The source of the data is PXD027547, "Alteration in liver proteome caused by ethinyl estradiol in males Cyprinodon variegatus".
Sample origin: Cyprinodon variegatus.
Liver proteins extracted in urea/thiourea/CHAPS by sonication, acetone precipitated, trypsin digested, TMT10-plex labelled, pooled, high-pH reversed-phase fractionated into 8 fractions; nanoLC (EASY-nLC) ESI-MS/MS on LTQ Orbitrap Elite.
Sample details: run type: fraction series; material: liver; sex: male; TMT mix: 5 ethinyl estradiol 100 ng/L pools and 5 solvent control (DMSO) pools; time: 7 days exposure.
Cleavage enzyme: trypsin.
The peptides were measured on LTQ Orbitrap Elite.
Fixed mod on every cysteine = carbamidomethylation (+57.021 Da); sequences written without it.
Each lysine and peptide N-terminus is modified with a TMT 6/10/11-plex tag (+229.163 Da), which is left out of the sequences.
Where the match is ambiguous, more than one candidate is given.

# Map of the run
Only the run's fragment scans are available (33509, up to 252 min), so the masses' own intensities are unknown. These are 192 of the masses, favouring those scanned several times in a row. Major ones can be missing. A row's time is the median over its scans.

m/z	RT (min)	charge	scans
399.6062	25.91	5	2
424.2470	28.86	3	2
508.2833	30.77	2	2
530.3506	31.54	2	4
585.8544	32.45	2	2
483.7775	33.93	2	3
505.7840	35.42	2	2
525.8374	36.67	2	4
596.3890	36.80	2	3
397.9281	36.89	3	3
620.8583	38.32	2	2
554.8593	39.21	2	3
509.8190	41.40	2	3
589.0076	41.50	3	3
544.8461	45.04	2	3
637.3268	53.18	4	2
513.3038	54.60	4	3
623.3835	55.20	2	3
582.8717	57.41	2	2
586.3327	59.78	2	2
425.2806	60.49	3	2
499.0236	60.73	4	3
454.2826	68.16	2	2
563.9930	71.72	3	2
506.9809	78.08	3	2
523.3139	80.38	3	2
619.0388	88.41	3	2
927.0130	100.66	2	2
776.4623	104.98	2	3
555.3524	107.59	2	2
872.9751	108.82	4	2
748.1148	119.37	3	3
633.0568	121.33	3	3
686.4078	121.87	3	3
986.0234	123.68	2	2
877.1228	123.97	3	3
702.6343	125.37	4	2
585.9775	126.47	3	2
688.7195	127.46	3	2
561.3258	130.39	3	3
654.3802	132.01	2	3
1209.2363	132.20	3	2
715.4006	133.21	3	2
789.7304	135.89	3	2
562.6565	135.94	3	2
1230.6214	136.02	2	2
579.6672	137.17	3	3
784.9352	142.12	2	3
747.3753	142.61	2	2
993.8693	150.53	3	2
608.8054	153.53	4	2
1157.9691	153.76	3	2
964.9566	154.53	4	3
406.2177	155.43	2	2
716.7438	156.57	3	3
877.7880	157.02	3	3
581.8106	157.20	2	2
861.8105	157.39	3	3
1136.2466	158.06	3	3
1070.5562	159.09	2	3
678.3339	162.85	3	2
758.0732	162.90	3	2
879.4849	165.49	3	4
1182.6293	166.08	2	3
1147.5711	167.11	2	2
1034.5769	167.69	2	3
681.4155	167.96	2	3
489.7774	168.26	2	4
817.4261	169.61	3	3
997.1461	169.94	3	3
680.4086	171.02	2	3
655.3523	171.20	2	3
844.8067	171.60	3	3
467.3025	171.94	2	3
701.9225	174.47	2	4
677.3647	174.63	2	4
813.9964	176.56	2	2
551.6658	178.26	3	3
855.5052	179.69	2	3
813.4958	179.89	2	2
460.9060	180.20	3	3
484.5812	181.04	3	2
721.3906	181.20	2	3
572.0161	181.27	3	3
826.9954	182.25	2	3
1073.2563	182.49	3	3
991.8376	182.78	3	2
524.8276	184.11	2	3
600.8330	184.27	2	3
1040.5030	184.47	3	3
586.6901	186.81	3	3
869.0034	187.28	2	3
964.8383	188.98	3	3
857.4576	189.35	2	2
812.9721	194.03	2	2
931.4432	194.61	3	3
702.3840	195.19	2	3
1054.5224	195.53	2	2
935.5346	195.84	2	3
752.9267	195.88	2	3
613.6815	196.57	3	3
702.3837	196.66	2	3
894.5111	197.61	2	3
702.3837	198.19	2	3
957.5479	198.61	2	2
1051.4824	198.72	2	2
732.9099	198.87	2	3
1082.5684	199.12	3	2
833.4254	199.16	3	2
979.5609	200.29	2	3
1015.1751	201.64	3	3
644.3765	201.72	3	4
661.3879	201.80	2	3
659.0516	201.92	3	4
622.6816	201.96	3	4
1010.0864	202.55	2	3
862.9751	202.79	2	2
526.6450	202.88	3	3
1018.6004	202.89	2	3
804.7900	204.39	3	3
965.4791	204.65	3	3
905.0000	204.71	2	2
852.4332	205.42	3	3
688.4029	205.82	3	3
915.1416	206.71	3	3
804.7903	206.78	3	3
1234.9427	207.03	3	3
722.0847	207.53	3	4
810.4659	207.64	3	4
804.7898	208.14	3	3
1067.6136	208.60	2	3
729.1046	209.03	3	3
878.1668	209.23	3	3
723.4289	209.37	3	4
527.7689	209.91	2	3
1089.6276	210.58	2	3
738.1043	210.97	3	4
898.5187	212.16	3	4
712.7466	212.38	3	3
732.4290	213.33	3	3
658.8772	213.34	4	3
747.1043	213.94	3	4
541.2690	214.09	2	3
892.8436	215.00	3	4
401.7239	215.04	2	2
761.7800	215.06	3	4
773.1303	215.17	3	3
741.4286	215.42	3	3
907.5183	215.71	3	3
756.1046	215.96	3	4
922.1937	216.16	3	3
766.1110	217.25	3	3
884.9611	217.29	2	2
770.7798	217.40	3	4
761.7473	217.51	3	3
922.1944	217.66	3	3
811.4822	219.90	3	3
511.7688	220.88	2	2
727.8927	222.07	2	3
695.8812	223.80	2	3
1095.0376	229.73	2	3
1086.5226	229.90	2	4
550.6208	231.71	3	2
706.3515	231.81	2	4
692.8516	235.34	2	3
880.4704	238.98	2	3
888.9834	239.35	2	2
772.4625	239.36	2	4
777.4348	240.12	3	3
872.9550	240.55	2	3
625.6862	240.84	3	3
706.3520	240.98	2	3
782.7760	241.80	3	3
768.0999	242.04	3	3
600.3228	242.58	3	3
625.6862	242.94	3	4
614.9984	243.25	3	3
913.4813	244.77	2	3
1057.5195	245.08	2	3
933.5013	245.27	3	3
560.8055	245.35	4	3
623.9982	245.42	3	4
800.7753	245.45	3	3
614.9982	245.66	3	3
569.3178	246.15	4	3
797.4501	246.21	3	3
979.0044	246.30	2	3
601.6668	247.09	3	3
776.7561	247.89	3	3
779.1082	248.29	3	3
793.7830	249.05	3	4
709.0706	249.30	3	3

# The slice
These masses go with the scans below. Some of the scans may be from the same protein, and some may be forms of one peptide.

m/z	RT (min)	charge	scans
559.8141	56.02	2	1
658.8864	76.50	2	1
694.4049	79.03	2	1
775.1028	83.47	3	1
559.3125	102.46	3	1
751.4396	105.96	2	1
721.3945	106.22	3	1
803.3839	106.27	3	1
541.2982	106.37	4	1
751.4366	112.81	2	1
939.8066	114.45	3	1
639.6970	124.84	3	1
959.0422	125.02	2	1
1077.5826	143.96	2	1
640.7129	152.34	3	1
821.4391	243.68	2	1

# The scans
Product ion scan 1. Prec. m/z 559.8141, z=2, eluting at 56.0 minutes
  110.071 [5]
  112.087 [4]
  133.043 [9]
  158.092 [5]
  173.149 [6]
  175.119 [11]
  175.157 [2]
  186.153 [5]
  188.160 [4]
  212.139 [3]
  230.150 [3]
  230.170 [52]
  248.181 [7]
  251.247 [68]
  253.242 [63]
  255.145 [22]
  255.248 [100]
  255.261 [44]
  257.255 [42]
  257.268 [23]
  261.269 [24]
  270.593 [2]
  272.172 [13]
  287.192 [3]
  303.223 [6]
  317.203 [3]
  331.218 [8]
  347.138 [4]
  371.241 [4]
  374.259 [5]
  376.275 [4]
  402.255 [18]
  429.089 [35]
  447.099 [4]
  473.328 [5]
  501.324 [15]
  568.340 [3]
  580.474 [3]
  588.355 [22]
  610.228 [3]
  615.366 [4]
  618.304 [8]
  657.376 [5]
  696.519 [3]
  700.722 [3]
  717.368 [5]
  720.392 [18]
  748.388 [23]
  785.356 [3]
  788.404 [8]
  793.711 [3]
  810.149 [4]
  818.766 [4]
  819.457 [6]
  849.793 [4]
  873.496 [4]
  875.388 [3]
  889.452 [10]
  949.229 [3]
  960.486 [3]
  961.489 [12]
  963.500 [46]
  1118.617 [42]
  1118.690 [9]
Matched peaks: 112.09 (imm. R-NH3) | 133.04 (imm. C(cam)) | 158.09 (y1-NH3) | 175.12 (y1) | 230.17 (tag ion) | 255.15 (y2-NH3) | 272.17 (y2) | 303.22 (a1) | 331.22 (b1) | 371.24 (y3) | 374.26 (a2) | 402.26 (b2) | 473.33 (a3) | 501.32 (b3) | 588.36 (b4) | 618.30 (y5) | 717.37 (y6) | 720.39 (a5) | 748.39 (b5) | 788.40 (y7) | 1118.62 (precursor)
Rank 1: TAVSCVPR
Confidence: confident
Could also be: n/a
Source protein: D-glutamate cyclase (A0A3Q2EJY0)

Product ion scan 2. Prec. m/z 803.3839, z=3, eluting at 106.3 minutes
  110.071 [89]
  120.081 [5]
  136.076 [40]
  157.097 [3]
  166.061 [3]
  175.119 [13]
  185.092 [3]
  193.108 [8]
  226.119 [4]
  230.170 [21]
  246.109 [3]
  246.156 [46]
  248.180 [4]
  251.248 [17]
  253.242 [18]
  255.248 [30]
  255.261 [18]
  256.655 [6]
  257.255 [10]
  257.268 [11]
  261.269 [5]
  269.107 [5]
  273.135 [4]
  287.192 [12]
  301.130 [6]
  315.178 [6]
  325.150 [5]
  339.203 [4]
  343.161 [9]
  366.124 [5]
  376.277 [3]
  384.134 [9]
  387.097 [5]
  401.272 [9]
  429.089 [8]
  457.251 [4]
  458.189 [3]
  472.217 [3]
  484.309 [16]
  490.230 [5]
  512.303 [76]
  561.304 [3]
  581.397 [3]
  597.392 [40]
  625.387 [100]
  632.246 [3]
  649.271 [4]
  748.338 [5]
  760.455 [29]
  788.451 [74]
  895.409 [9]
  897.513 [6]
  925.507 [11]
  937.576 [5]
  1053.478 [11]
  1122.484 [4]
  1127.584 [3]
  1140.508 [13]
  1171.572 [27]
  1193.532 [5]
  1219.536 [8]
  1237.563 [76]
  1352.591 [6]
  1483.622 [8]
Matched peaks: 110.07 (imm. H) | 120.08 (imm. F) | 136.08 (imm. Y) | 157.10 (int. PS-CO) | 175.12 (y1) | 185.09 (int. PS) | 226.12 (int. PQ) | 230.17 (tag ion) | 246.11 (int. SGT) | 246.16 (y2) | 269.11 (int. HM) | 273.14 (int. YH-CO) | 287.19 (b1) | 301.13 (int. YH) | 339.20 (int. PQL) | 343.16 (int. PSGT) | 384.13 (int. HMD) | 484.31 (a3) | 490.23 (int. PSGTF) | 512.30 (b3) | 597.39 (a4) | 625.39 (b4) | 632.25 (y5-NH3) | 649.27 (y5) | 748.34 (y6) | 760.46 (a5) | 788.45 (b5) | 895.41 (y7) | 897.51 (a6) | 925.51 (b6) | 1053.48 (y9) | 1140.51 (y10) | 1171.57 (b8) | 1237.56 (y11) | 1352.59 (y12) | 1483.62 (y13)
Rank 1: GPQLYHMDPSGTFVQCDAR
Confidence: confident
Could also be: n/a
Source protein: Proteasome subunit alpha type (A0A3Q2GCS9)

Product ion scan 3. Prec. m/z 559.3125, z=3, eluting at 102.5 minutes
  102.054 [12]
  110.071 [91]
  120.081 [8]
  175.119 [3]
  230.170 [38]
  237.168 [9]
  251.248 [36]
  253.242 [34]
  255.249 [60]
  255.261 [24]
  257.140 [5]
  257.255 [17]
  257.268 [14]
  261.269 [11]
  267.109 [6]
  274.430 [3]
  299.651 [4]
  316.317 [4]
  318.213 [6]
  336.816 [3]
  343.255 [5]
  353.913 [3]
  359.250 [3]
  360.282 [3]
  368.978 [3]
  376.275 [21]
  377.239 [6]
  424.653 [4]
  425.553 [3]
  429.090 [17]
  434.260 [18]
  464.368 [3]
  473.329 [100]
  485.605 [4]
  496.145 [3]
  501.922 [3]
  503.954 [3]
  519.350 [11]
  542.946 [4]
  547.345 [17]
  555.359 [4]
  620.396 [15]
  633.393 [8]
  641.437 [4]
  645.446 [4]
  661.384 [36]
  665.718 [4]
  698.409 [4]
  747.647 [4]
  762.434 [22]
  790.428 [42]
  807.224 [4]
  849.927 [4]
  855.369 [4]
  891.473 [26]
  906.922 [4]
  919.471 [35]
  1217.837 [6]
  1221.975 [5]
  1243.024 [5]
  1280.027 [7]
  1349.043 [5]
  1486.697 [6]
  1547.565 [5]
Matched peaks: 102.05 (imm. E) | 110.07 (imm. H) | 120.08 (imm. F) | 230.17 (tag ion) | 237.17 (y2++) | 267.11 (int. EH) | 359.25 (y1-NH3) | 376.28 (y1) | 377.24 (b1) | 434.26 (b2) | 473.33 (y2) | 519.35 (a3) | 547.35 (b3) | 620.40 (y3) | 633.39 (a4) | 661.38 (b4) | 762.43 (a5) | 790.43 (b5) | 891.47 (a6) | 919.47 (b6)
Rank 1: FGLNEEHFPK
Confidence: confident
Could also be: n/a
Source protein: Glutathione S-transferase rho (A0A3Q2E7J5)

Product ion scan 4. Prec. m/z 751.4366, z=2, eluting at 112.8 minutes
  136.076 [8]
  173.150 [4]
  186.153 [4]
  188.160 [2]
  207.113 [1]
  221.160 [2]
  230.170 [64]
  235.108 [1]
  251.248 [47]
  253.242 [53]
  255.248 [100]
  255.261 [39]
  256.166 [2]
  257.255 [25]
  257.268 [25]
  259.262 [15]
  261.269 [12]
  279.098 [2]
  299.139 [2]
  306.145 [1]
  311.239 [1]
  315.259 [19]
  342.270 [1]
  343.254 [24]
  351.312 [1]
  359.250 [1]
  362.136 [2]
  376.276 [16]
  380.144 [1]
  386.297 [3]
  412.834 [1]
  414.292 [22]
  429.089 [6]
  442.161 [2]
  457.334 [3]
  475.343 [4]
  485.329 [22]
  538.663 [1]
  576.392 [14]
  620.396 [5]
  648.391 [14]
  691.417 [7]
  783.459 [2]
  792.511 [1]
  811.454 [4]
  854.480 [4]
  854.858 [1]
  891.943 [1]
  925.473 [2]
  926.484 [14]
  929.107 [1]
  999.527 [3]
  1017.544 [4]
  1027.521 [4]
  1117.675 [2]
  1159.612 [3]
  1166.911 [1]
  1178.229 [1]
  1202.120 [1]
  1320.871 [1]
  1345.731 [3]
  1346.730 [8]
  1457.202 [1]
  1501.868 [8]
Matched peaks: 136.08 (imm. Y) | 230.17 (tag ion) | 306.15 (int. AAY) | 315.26 (a1) | 343.25 (b1) | 359.25 (y1-NH3) | 362.14 (int. YN[Deamidated]T-H2O) | 376.28 (y1) | 380.14 (int. YN[Deamidated]T) | 386.30 (a2) | 414.29 (b2) | 442.16 (int. YYN[Deamidated]) | 457.33 (a3) | 475.34 (y2) | 485.33 (b3) | 576.39 (y3) | 620.40 (a4) | 648.39 (b4) | 691.42 (y4) | 783.46 (a5) | 811.45 (b5) | 854.48 (y5) | 926.48 (b6) | 999.53 (y6-H2O) | 1017.54 (y6) | 1027.52 (b7) | 1159.61 (y8) | 1501.87 (precursor)
Rank 1: LAAYYN[Deamidated]TVK
Confidence: confident
Could also be: n/a
Source protein: Glutathione S-transferase rho (A0A3Q2E7J5)

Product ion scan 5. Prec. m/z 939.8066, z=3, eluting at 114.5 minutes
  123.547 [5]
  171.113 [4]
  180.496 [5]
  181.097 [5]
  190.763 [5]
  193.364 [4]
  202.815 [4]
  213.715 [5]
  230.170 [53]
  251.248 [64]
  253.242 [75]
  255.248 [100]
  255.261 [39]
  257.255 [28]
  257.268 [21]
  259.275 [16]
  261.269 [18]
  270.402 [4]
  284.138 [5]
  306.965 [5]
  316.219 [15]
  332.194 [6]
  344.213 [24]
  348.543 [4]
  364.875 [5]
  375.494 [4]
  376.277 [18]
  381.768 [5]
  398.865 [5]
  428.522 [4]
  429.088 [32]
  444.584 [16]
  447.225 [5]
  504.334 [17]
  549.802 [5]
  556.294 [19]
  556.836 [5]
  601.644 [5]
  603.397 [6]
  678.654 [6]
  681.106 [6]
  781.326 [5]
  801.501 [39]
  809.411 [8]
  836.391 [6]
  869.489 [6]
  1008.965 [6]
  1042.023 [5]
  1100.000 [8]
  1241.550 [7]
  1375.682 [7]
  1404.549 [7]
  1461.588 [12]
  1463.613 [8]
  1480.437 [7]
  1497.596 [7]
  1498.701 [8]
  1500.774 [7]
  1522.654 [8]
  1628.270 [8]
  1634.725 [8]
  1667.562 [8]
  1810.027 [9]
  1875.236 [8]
Matched peaks: 230.17 (tag ion) | 316.22 (a1) | 344.21 (b1) | 376.28 (y1) | 504.33 (y2) | 556.29 (b3) | 603.40 (y3) | 801.50 (y5) | 809.41 (b5-NH3) | 1008.97 (b15++) | 1375.68 (b10-NH3)
Rank 1: NPDNRPEGPWCFTTDPTVQK
Confidence: fairly confident
Could also be: n/a
Source protein: Prothrombin (A0A3Q2CDX6)

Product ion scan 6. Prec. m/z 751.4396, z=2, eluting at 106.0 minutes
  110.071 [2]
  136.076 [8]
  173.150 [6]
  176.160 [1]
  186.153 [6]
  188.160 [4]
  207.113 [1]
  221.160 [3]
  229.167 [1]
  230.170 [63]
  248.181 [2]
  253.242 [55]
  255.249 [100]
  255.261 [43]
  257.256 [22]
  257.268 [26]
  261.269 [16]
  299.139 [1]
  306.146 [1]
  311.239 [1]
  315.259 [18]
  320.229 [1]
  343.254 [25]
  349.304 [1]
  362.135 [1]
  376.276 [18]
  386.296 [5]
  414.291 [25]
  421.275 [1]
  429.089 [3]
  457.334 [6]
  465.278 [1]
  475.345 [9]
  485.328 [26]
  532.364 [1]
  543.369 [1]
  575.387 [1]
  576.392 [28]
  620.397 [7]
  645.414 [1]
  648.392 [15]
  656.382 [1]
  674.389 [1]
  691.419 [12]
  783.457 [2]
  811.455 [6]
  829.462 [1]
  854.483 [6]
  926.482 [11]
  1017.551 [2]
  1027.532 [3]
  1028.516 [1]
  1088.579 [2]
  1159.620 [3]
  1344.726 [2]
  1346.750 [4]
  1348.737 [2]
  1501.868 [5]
Same precursor as scan 4, but 7 min earlier. Shared peaks include that scan's b7, y1, y2, y3, y4, y5, y6 and y8.
Matched peaks: 136.08 (imm. Y) | 230.17 (tag ion) | 306.15 (int. AAY) | 315.26 (a1) | 343.25 (b1) | 376.28 (y1) | 386.30 (a2) | 414.29 (b2) | 457.33 (a3) | 475.35 (y2) | 485.33 (b3) | 576.39 (y3) | 620.40 (a4) | 648.39 (b4) | 674.39 (y4-NH3) | 691.42 (y4) | 783.46 (a5) | 811.46 (b5) | 854.48 (y5) | 926.48 (b6) | 1017.55 (y6) | 1027.53 (b7) | 1088.58 (y7) | 1159.62 (y8) | 1501.87 (precursor)
Rank 1: LAAYYN[Deamidated]TVK
Confidence: confident
Could also be: n/a
Source protein: Glutathione S-transferase rho (A0A3Q2E7J5)

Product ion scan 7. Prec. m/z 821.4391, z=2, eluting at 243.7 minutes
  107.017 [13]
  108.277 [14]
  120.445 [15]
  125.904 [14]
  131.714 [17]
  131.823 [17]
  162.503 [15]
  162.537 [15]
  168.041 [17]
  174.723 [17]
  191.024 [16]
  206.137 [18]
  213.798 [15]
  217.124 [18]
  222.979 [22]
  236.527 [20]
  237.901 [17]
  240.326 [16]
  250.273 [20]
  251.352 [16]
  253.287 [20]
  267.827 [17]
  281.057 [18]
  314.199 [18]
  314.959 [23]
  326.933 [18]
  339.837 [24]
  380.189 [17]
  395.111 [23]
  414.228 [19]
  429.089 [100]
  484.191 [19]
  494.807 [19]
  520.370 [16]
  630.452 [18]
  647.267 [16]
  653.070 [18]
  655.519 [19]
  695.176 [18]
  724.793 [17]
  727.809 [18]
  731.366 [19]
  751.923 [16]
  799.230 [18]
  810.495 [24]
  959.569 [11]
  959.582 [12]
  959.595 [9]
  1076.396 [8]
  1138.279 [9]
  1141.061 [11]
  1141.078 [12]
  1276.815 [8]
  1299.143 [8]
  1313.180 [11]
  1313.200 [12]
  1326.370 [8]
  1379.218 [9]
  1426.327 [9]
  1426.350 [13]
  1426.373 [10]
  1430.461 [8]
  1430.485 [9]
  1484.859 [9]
Matched peaks: nothing assigned
Rank 1: no peptide assigned

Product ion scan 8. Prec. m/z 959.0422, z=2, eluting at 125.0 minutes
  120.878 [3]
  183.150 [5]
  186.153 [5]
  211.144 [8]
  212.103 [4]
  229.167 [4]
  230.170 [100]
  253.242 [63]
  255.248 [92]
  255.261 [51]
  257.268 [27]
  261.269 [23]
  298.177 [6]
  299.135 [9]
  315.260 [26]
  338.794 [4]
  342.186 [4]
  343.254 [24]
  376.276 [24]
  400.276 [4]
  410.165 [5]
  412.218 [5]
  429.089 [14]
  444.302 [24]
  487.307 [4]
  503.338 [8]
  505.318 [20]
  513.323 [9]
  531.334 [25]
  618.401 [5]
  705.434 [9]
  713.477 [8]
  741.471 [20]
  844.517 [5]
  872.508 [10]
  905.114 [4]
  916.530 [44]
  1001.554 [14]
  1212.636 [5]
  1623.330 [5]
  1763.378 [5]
Matched peaks: 230.17 (tag ion) | 298.18 (int. SPL) | 299.14 (int. PNS) | 315.26 (a1) | 342.19 (int. PLM) | 343.25 (b1) | 376.28 (y1) | 412.22 (int. PNSI) | 444.30 (b2) | 487.31 (y2-H2O) | 503.34 (a3) | 505.32 (y2) | 513.32 (b3-H2O) | 531.33 (b3) | 618.40 (y3) | 705.43 (y4) | 713.48 (a5) | 741.47 (b5) | 844.52 (a6) | 872.51 (b6) | 916.53 (y6) | 1001.55 (b7)
Rank 1: ITSPLMEPNSIEK
Confidence: confident
Could also be: n/a
Source protein: Proteasome subunit alpha type (A0A3Q2GCS9)

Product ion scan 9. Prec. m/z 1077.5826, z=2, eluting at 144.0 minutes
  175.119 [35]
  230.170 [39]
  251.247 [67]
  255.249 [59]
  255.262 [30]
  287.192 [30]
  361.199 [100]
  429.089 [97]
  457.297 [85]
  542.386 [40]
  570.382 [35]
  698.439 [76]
Matched peaks: 175.12 (y1) | 230.17 (tag ion) | 287.19 (b1) | 361.20 (y2) | 457.30 (b3) | 542.39 (a4) | 570.38 (b4) | 698.44 (b5)
Rank 1: GLGLQPLASDQQLQDWR
Confidence: fairly confident
Could also be: n/a
Source protein: D-glutamate cyclase (A0A3Q2EJY0)

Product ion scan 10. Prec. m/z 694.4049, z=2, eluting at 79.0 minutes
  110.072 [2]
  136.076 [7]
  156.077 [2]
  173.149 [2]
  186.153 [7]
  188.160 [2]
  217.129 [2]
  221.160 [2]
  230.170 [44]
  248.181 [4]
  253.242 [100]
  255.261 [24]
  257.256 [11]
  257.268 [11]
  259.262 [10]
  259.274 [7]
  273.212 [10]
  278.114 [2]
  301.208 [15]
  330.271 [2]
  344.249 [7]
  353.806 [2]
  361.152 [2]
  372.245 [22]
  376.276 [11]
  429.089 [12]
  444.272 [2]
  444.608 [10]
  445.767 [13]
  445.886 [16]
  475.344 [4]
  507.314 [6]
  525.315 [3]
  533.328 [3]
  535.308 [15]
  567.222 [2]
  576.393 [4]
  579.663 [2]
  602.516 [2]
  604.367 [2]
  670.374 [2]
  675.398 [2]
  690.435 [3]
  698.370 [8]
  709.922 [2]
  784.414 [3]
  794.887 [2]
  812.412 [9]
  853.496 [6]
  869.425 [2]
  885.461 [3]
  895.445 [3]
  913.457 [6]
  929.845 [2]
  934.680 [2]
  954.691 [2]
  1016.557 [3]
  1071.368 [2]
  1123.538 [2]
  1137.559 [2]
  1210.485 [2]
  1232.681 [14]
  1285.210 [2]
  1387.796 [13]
Compared with scan 4, this peptide measures about 114.06 Da lighter. Shared peaks include that scan's y1, y2 and y3. Shifted by that mass: scan 4's b6 to 812.41 (b5 here), b7 to 913.46 (b6 here).
Matched peaks: 136.08 (imm. Y) | 230.17 (tag ion) | 273.21 (a1) | 301.21 (b1) | 344.25 (a2) | 372.25 (b2) | 376.28 (y1) | 475.34 (y2) | 507.31 (a3) | 535.31 (b3) | 576.39 (y3) | 670.37 (a4) | 690.44 (y4) | 698.37 (b4) | 784.41 (a5) | 812.41 (b5) | 853.50 (y5) | 885.46 (a6) | 895.45 (b6-H2O) | 913.46 (b6) | 1016.56 (y6) | 1387.80 (precursor)
Rank 1: AAYYNTVK
Confidence: confident
Could also be: n/a
Source protein: Glutathione S-transferase rho (A0A3Q2E7J5)

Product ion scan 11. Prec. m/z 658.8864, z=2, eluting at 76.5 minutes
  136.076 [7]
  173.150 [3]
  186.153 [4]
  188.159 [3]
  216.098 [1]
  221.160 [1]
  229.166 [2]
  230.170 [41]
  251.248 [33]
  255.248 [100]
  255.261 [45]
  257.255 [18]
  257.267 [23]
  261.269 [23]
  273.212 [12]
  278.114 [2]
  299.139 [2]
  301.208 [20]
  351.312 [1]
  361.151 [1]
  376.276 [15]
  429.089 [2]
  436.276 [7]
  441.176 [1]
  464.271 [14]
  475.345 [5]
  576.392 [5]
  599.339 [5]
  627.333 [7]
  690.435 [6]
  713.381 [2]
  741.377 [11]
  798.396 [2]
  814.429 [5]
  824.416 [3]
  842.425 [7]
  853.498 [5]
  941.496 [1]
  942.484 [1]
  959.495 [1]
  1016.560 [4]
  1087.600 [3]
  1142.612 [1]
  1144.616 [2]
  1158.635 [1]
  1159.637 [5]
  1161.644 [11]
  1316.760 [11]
Relative to scan 10, the neutral mass is about 71.04 Da lighter. The peaks in common include that scan's b1, y1, y2, y3, y4, y5 and y6. Shifted by that mass: that scan's b3 to 464.27 (b2 here), b4 to 627.33 (b3 here), b5 to 741.38 (b4 here), b6 to 842.43 (b5 here).
Matched peaks: 136.08 (imm. Y) | 230.17 (tag ion) | 273.21 (a1) | 301.21 (b1) | 376.28 (y1) | 436.28 (a2) | 441.18 (int. YYN) | 464.27 (b2) | 475.35 (y2) | 576.39 (y3) | 599.34 (a3) | 627.33 (b3) | 690.44 (y4) | 713.38 (a4) | 741.38 (b4) | 814.43 (a5) | 824.42 (b5-H2O) | 842.43 (b5) | 853.50 (y5) | 941.50 (b6) | 1016.56 (y6) | 1316.76 (precursor)
Rank 1: AYYNTVK
Confidence: confident
Could also be: n/a
Source protein: Glutathione S-transferase rho (A0A3Q2E7J5)

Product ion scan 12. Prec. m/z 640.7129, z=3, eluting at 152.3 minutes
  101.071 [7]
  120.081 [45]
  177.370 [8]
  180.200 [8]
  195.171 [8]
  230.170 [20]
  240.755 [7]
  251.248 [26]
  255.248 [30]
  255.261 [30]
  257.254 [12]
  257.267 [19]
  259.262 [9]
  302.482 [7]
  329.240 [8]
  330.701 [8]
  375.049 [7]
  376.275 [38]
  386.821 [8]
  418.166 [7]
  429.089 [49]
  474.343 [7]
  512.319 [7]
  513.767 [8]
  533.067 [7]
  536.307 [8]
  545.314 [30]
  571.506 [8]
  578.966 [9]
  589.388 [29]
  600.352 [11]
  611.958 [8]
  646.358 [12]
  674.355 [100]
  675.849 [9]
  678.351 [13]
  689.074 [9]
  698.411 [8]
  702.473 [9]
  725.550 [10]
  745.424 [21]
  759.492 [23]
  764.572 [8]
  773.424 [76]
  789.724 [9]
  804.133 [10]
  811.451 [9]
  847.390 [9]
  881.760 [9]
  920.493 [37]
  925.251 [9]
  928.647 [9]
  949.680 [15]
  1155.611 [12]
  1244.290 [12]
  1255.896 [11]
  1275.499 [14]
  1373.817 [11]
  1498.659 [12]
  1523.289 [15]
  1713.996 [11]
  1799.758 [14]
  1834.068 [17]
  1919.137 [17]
Matched peaks: 101.07 (imm. Q) | 120.08 (imm. F) | 230.17 (tag ion) | 329.24 (b1) | 376.28 (y1) | 545.31 (b3) | 589.39 (y3) | 646.36 (a4) | 674.36 (b4) | 702.47 (y4) | 759.49 (y5) | 773.42 (b5) | 920.49 (b6)
Rank 1: VTDEVFLQGLNVK
Confidence: confident
Could also be: n/a
Source protein: Unconventional myosin-Id (A0A3Q2DSM8)

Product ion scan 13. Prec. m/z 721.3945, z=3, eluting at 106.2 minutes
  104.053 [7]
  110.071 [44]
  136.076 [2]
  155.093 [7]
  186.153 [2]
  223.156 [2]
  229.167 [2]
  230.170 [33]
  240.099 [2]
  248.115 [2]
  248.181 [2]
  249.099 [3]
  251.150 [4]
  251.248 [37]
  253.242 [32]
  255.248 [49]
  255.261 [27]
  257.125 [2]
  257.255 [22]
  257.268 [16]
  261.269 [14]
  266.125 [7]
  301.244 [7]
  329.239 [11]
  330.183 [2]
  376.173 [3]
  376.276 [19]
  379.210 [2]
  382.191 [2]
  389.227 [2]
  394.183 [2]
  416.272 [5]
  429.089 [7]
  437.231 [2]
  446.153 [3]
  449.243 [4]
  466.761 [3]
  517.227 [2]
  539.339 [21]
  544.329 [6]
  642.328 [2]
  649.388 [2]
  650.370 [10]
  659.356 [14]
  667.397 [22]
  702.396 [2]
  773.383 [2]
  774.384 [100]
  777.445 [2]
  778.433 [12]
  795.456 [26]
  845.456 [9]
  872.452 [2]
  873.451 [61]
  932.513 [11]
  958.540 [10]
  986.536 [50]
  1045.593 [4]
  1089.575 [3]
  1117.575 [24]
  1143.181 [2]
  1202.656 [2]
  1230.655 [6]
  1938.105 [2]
Matched peaks: 104.05 (imm. M) | 110.07 (imm. H) | 136.08 (imm. Y) | 223.16 (int. LH-CO) | 230.17 (tag ion) | 251.15 (int. LH) | 257.13 (int. QQ) | 266.13 (int. HQ) | 301.24 (a1) | 329.24 (b1) | 376.28 (y1) | 379.21 (int. LHQ) | 382.19 (int. MLH) | 394.18 (int. HQQ) | 416.27 (b2) | 446.15 (int. SQDD) | 466.76 (y5++) | 539.34 (y2) | 544.33 (b3) | 642.33 (b4-NH3) | 649.39 (y3-H2O) | 650.37 (y3-NH3) | 659.36 (b4) | 667.40 (y3) | 774.38 (b5) | 777.45 (y4-H2O) | 778.43 (y4-NH3) | 795.46 (y4) | 845.46 (a6) | 873.45 (b6) | 932.51 (y5) | 958.54 (a7) | 986.54 (b7) | 1045.59 (y6) | 1089.58 (a8) | 1117.58 (b8) | 1230.66 (b9)
Rank 1: VSQDDVLMLHQQYK
Confidence: confident
Could also be: n/a
Source protein: Proteasome subunit beta type-5 (A0A3Q2DTE9)

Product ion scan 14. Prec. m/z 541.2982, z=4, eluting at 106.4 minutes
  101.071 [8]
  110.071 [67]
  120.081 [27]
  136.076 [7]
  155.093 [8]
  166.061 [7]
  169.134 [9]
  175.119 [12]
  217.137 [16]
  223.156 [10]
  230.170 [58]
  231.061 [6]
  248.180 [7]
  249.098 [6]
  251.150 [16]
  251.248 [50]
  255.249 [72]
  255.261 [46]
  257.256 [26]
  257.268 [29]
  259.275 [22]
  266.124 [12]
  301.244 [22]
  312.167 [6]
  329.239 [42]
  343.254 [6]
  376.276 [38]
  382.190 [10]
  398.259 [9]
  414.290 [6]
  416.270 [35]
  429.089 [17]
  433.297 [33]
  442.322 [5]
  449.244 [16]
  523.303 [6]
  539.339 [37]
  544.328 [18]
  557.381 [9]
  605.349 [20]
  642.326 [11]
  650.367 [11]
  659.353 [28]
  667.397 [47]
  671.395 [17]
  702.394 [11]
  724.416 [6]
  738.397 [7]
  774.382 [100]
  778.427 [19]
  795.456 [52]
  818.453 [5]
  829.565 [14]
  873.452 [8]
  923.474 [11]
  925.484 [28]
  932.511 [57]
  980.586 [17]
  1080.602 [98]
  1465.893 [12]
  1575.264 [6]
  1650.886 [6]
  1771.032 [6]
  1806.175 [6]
Same neutral mass as scan 13, at another charge and at about the same time. The peaks in common include that scan's b4, b5, b6, y1, y2, y3, y4 and y5.
Matched peaks: 101.07 (imm. Q) | 110.07 (imm. H) | 136.08 (imm. Y) | 223.16 (int. LH-CO) | 230.17 (tag ion) | 231.06 (int. DD) | 251.15 (int. LH) | 266.12 (int. HQ) | 301.24 (a1) | 329.24 (b1) | 376.28 (y1) | 382.19 (int. MLH) | 398.26 (b2-H2O) | 416.27 (b2) | 523.30 (y6++) | 539.34 (y2) | 544.33 (b3) | 642.33 (b4-NH3) | 650.37 (y3-NH3) | 659.35 (b4) | 667.40 (y3) | 774.38 (b5) | 778.43 (y4-NH3) | 795.46 (y4) | 873.45 (b6) | 932.51 (y5)
Rank 1: VSQDDVLMLHQQYK
Confidence: confident
Could also be: n/a
Source protein: Proteasome subunit beta type-5 (A0A3Q2DTE9)

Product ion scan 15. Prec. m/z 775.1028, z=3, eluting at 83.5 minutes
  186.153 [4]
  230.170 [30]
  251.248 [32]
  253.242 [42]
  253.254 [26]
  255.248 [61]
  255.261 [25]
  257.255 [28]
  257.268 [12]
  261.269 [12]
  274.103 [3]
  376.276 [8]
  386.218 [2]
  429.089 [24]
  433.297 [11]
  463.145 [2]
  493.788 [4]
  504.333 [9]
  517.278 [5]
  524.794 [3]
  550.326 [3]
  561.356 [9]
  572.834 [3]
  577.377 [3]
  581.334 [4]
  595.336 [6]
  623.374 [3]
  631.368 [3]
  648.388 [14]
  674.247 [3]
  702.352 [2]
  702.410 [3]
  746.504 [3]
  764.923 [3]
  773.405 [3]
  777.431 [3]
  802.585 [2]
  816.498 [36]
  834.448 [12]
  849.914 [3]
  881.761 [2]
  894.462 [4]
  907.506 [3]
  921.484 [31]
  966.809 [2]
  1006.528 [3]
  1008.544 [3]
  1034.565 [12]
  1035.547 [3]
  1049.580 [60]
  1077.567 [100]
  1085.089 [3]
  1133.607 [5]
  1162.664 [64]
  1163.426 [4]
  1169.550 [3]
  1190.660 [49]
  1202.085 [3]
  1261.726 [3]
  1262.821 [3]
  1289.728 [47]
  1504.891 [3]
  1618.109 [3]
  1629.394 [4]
Matched peaks: 230.17 (tag ion) | 274.10 (int. SGE) | 376.28 (y1) | 433.30 (y2) | 504.33 (y3) | 561.36 (y4) | 648.39 (y5) | 777.43 (y6) | 816.50 (b3) | 834.45 (y7) | 921.48 (y8) | 1034.57 (y9) | 1049.58 (a5) | 1077.57 (b5) | 1162.66 (a6) | 1190.66 (b6) | 1261.73 (a7) | 1289.73 (b7)
Rank 1: NKDTCIVISGESGAGK
Confidence: confident
Could also be: n/a
Source protein: Unconventional myosin-Id (A0A3Q2DSM8)

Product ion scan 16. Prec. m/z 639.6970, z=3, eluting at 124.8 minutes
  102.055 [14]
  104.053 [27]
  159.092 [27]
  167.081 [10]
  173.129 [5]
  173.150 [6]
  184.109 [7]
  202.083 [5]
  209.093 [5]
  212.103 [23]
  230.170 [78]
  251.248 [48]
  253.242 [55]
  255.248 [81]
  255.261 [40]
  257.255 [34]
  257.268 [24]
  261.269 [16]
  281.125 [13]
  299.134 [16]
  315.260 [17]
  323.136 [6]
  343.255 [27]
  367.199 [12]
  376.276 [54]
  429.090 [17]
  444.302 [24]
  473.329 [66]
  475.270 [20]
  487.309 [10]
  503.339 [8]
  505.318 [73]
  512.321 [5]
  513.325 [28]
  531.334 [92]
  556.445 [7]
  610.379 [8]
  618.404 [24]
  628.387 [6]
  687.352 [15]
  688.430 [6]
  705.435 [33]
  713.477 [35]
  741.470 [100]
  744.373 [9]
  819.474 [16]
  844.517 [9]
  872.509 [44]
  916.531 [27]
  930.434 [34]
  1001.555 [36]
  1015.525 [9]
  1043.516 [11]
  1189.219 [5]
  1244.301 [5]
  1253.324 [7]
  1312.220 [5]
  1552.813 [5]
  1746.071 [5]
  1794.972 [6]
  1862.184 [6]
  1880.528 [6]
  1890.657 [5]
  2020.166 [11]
Same neutral mass as scan 8, at another charge and at about the same time. Recurring here: scan 8's b5, b6, b7, y1, y2, y3, y4 and y6.
Matched peaks: 102.06 (imm. E) | 104.05 (imm. M) | 184.11 (int. PN-CO) | 202.08 (int. NS) | 212.10 (int. PN) | 230.17 (tag ion) | 281.13 (int. PNS-H2O) | 299.13 (int. PNS) | 315.26 (a1) | 343.26 (b1) | 376.28 (y1) | 444.30 (b2) | 487.31 (y2-H2O) | 503.34 (a3) | 505.32 (y2) | 513.33 (b3-H2O) | 531.33 (b3) | 610.38 (b4-H2O) | 618.40 (y3) | 628.39 (b4) | 705.44 (y4) | 713.48 (a5) | 741.47 (b5) | 819.47 (y5) | 844.52 (a6) | 872.51 (b6) | 916.53 (y6) | 1001.56 (b7)
Rank 1: ITSPLMEPNSIEK
Confidence: confident
Could also be: n/a
Source protein: Proteasome subunit alpha type (A0A3Q2GCS9)

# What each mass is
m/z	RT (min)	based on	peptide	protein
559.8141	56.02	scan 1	TAVSCVPR	D-glutamate cyclase (A0A3Q2EJY0)
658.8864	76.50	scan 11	AYYNTVK	Glutathione S-transferase rho (A0A3Q2E7J5)
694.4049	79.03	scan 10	AAYYNTVK	Glutathione S-transferase rho (A0A3Q2E7J5)
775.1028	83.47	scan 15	NKDTCIVISGESGAGK	Unconventional myosin-Id (A0A3Q2DSM8)
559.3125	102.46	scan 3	FGLNEEHFPK	Glutathione S-transferase rho (A0A3Q2E7J5)
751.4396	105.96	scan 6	LAAYYN[Deamidated]TVK	Glutathione S-transferase rho (A0A3Q2E7J5)
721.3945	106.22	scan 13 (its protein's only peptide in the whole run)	VSQDDVLMLHQQYK	Proteasome subunit beta type-5 (A0A3Q2DTE9) (rests on one peptide)
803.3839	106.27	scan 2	GPQLYHMDPSGTFVQCDAR	Proteasome subunit alpha type (A0A3Q2GCS9)
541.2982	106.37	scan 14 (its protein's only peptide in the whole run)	VSQDDVLMLHQQYK	Proteasome subunit beta type-5 (A0A3Q2DTE9) (rests on one peptide)
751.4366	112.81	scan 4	LAAYYN[Deamidated]TVK	Glutathione S-transferase rho (A0A3Q2E7J5)
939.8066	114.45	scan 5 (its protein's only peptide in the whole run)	NPDNRPEGPWCFTTDPTVQK	Prothrombin (A0A3Q2CDX6) (rests on one peptide)
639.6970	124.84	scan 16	ITSPLMEPNSIEK	Proteasome subunit alpha type (A0A3Q2GCS9)
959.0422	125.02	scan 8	ITSPLMEPNSIEK	Proteasome subunit alpha type (A0A3Q2GCS9)
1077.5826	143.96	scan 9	GLGLQPLASDQQLQDWR	D-glutamate cyclase (A0A3Q2EJY0)
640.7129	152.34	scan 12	VTDEVFLQGLNVK	Unconventional myosin-Id (A0A3Q2DSM8)
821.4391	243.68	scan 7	not assigned	-

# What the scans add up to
- Scans 1 and 9: 2 peptides of D-glutamate cyclase (A0A3Q2EJY0). These scans cover residues 148-155 and 542-558 of its 623 residues.
- Scans 2, 8 and 16: 2 peptides of Proteasome subunit alpha type (A0A3Q2GCS9). These scans cover residues 54-66 and 150-168 of its 241 residues.
- Scans 3, 4, 6, 10 and 11: 4 peptides of Glutathione S-transferase rho (A0A3Q2E7J5). These scans cover residues 225-243 of its 268 residues.
- Scans 12 and 15: 2 peptides of Unconventional myosin-Id (A0A3Q2DSM8). These scans cover residues 93-108 and 466-478 of its 1003 residues.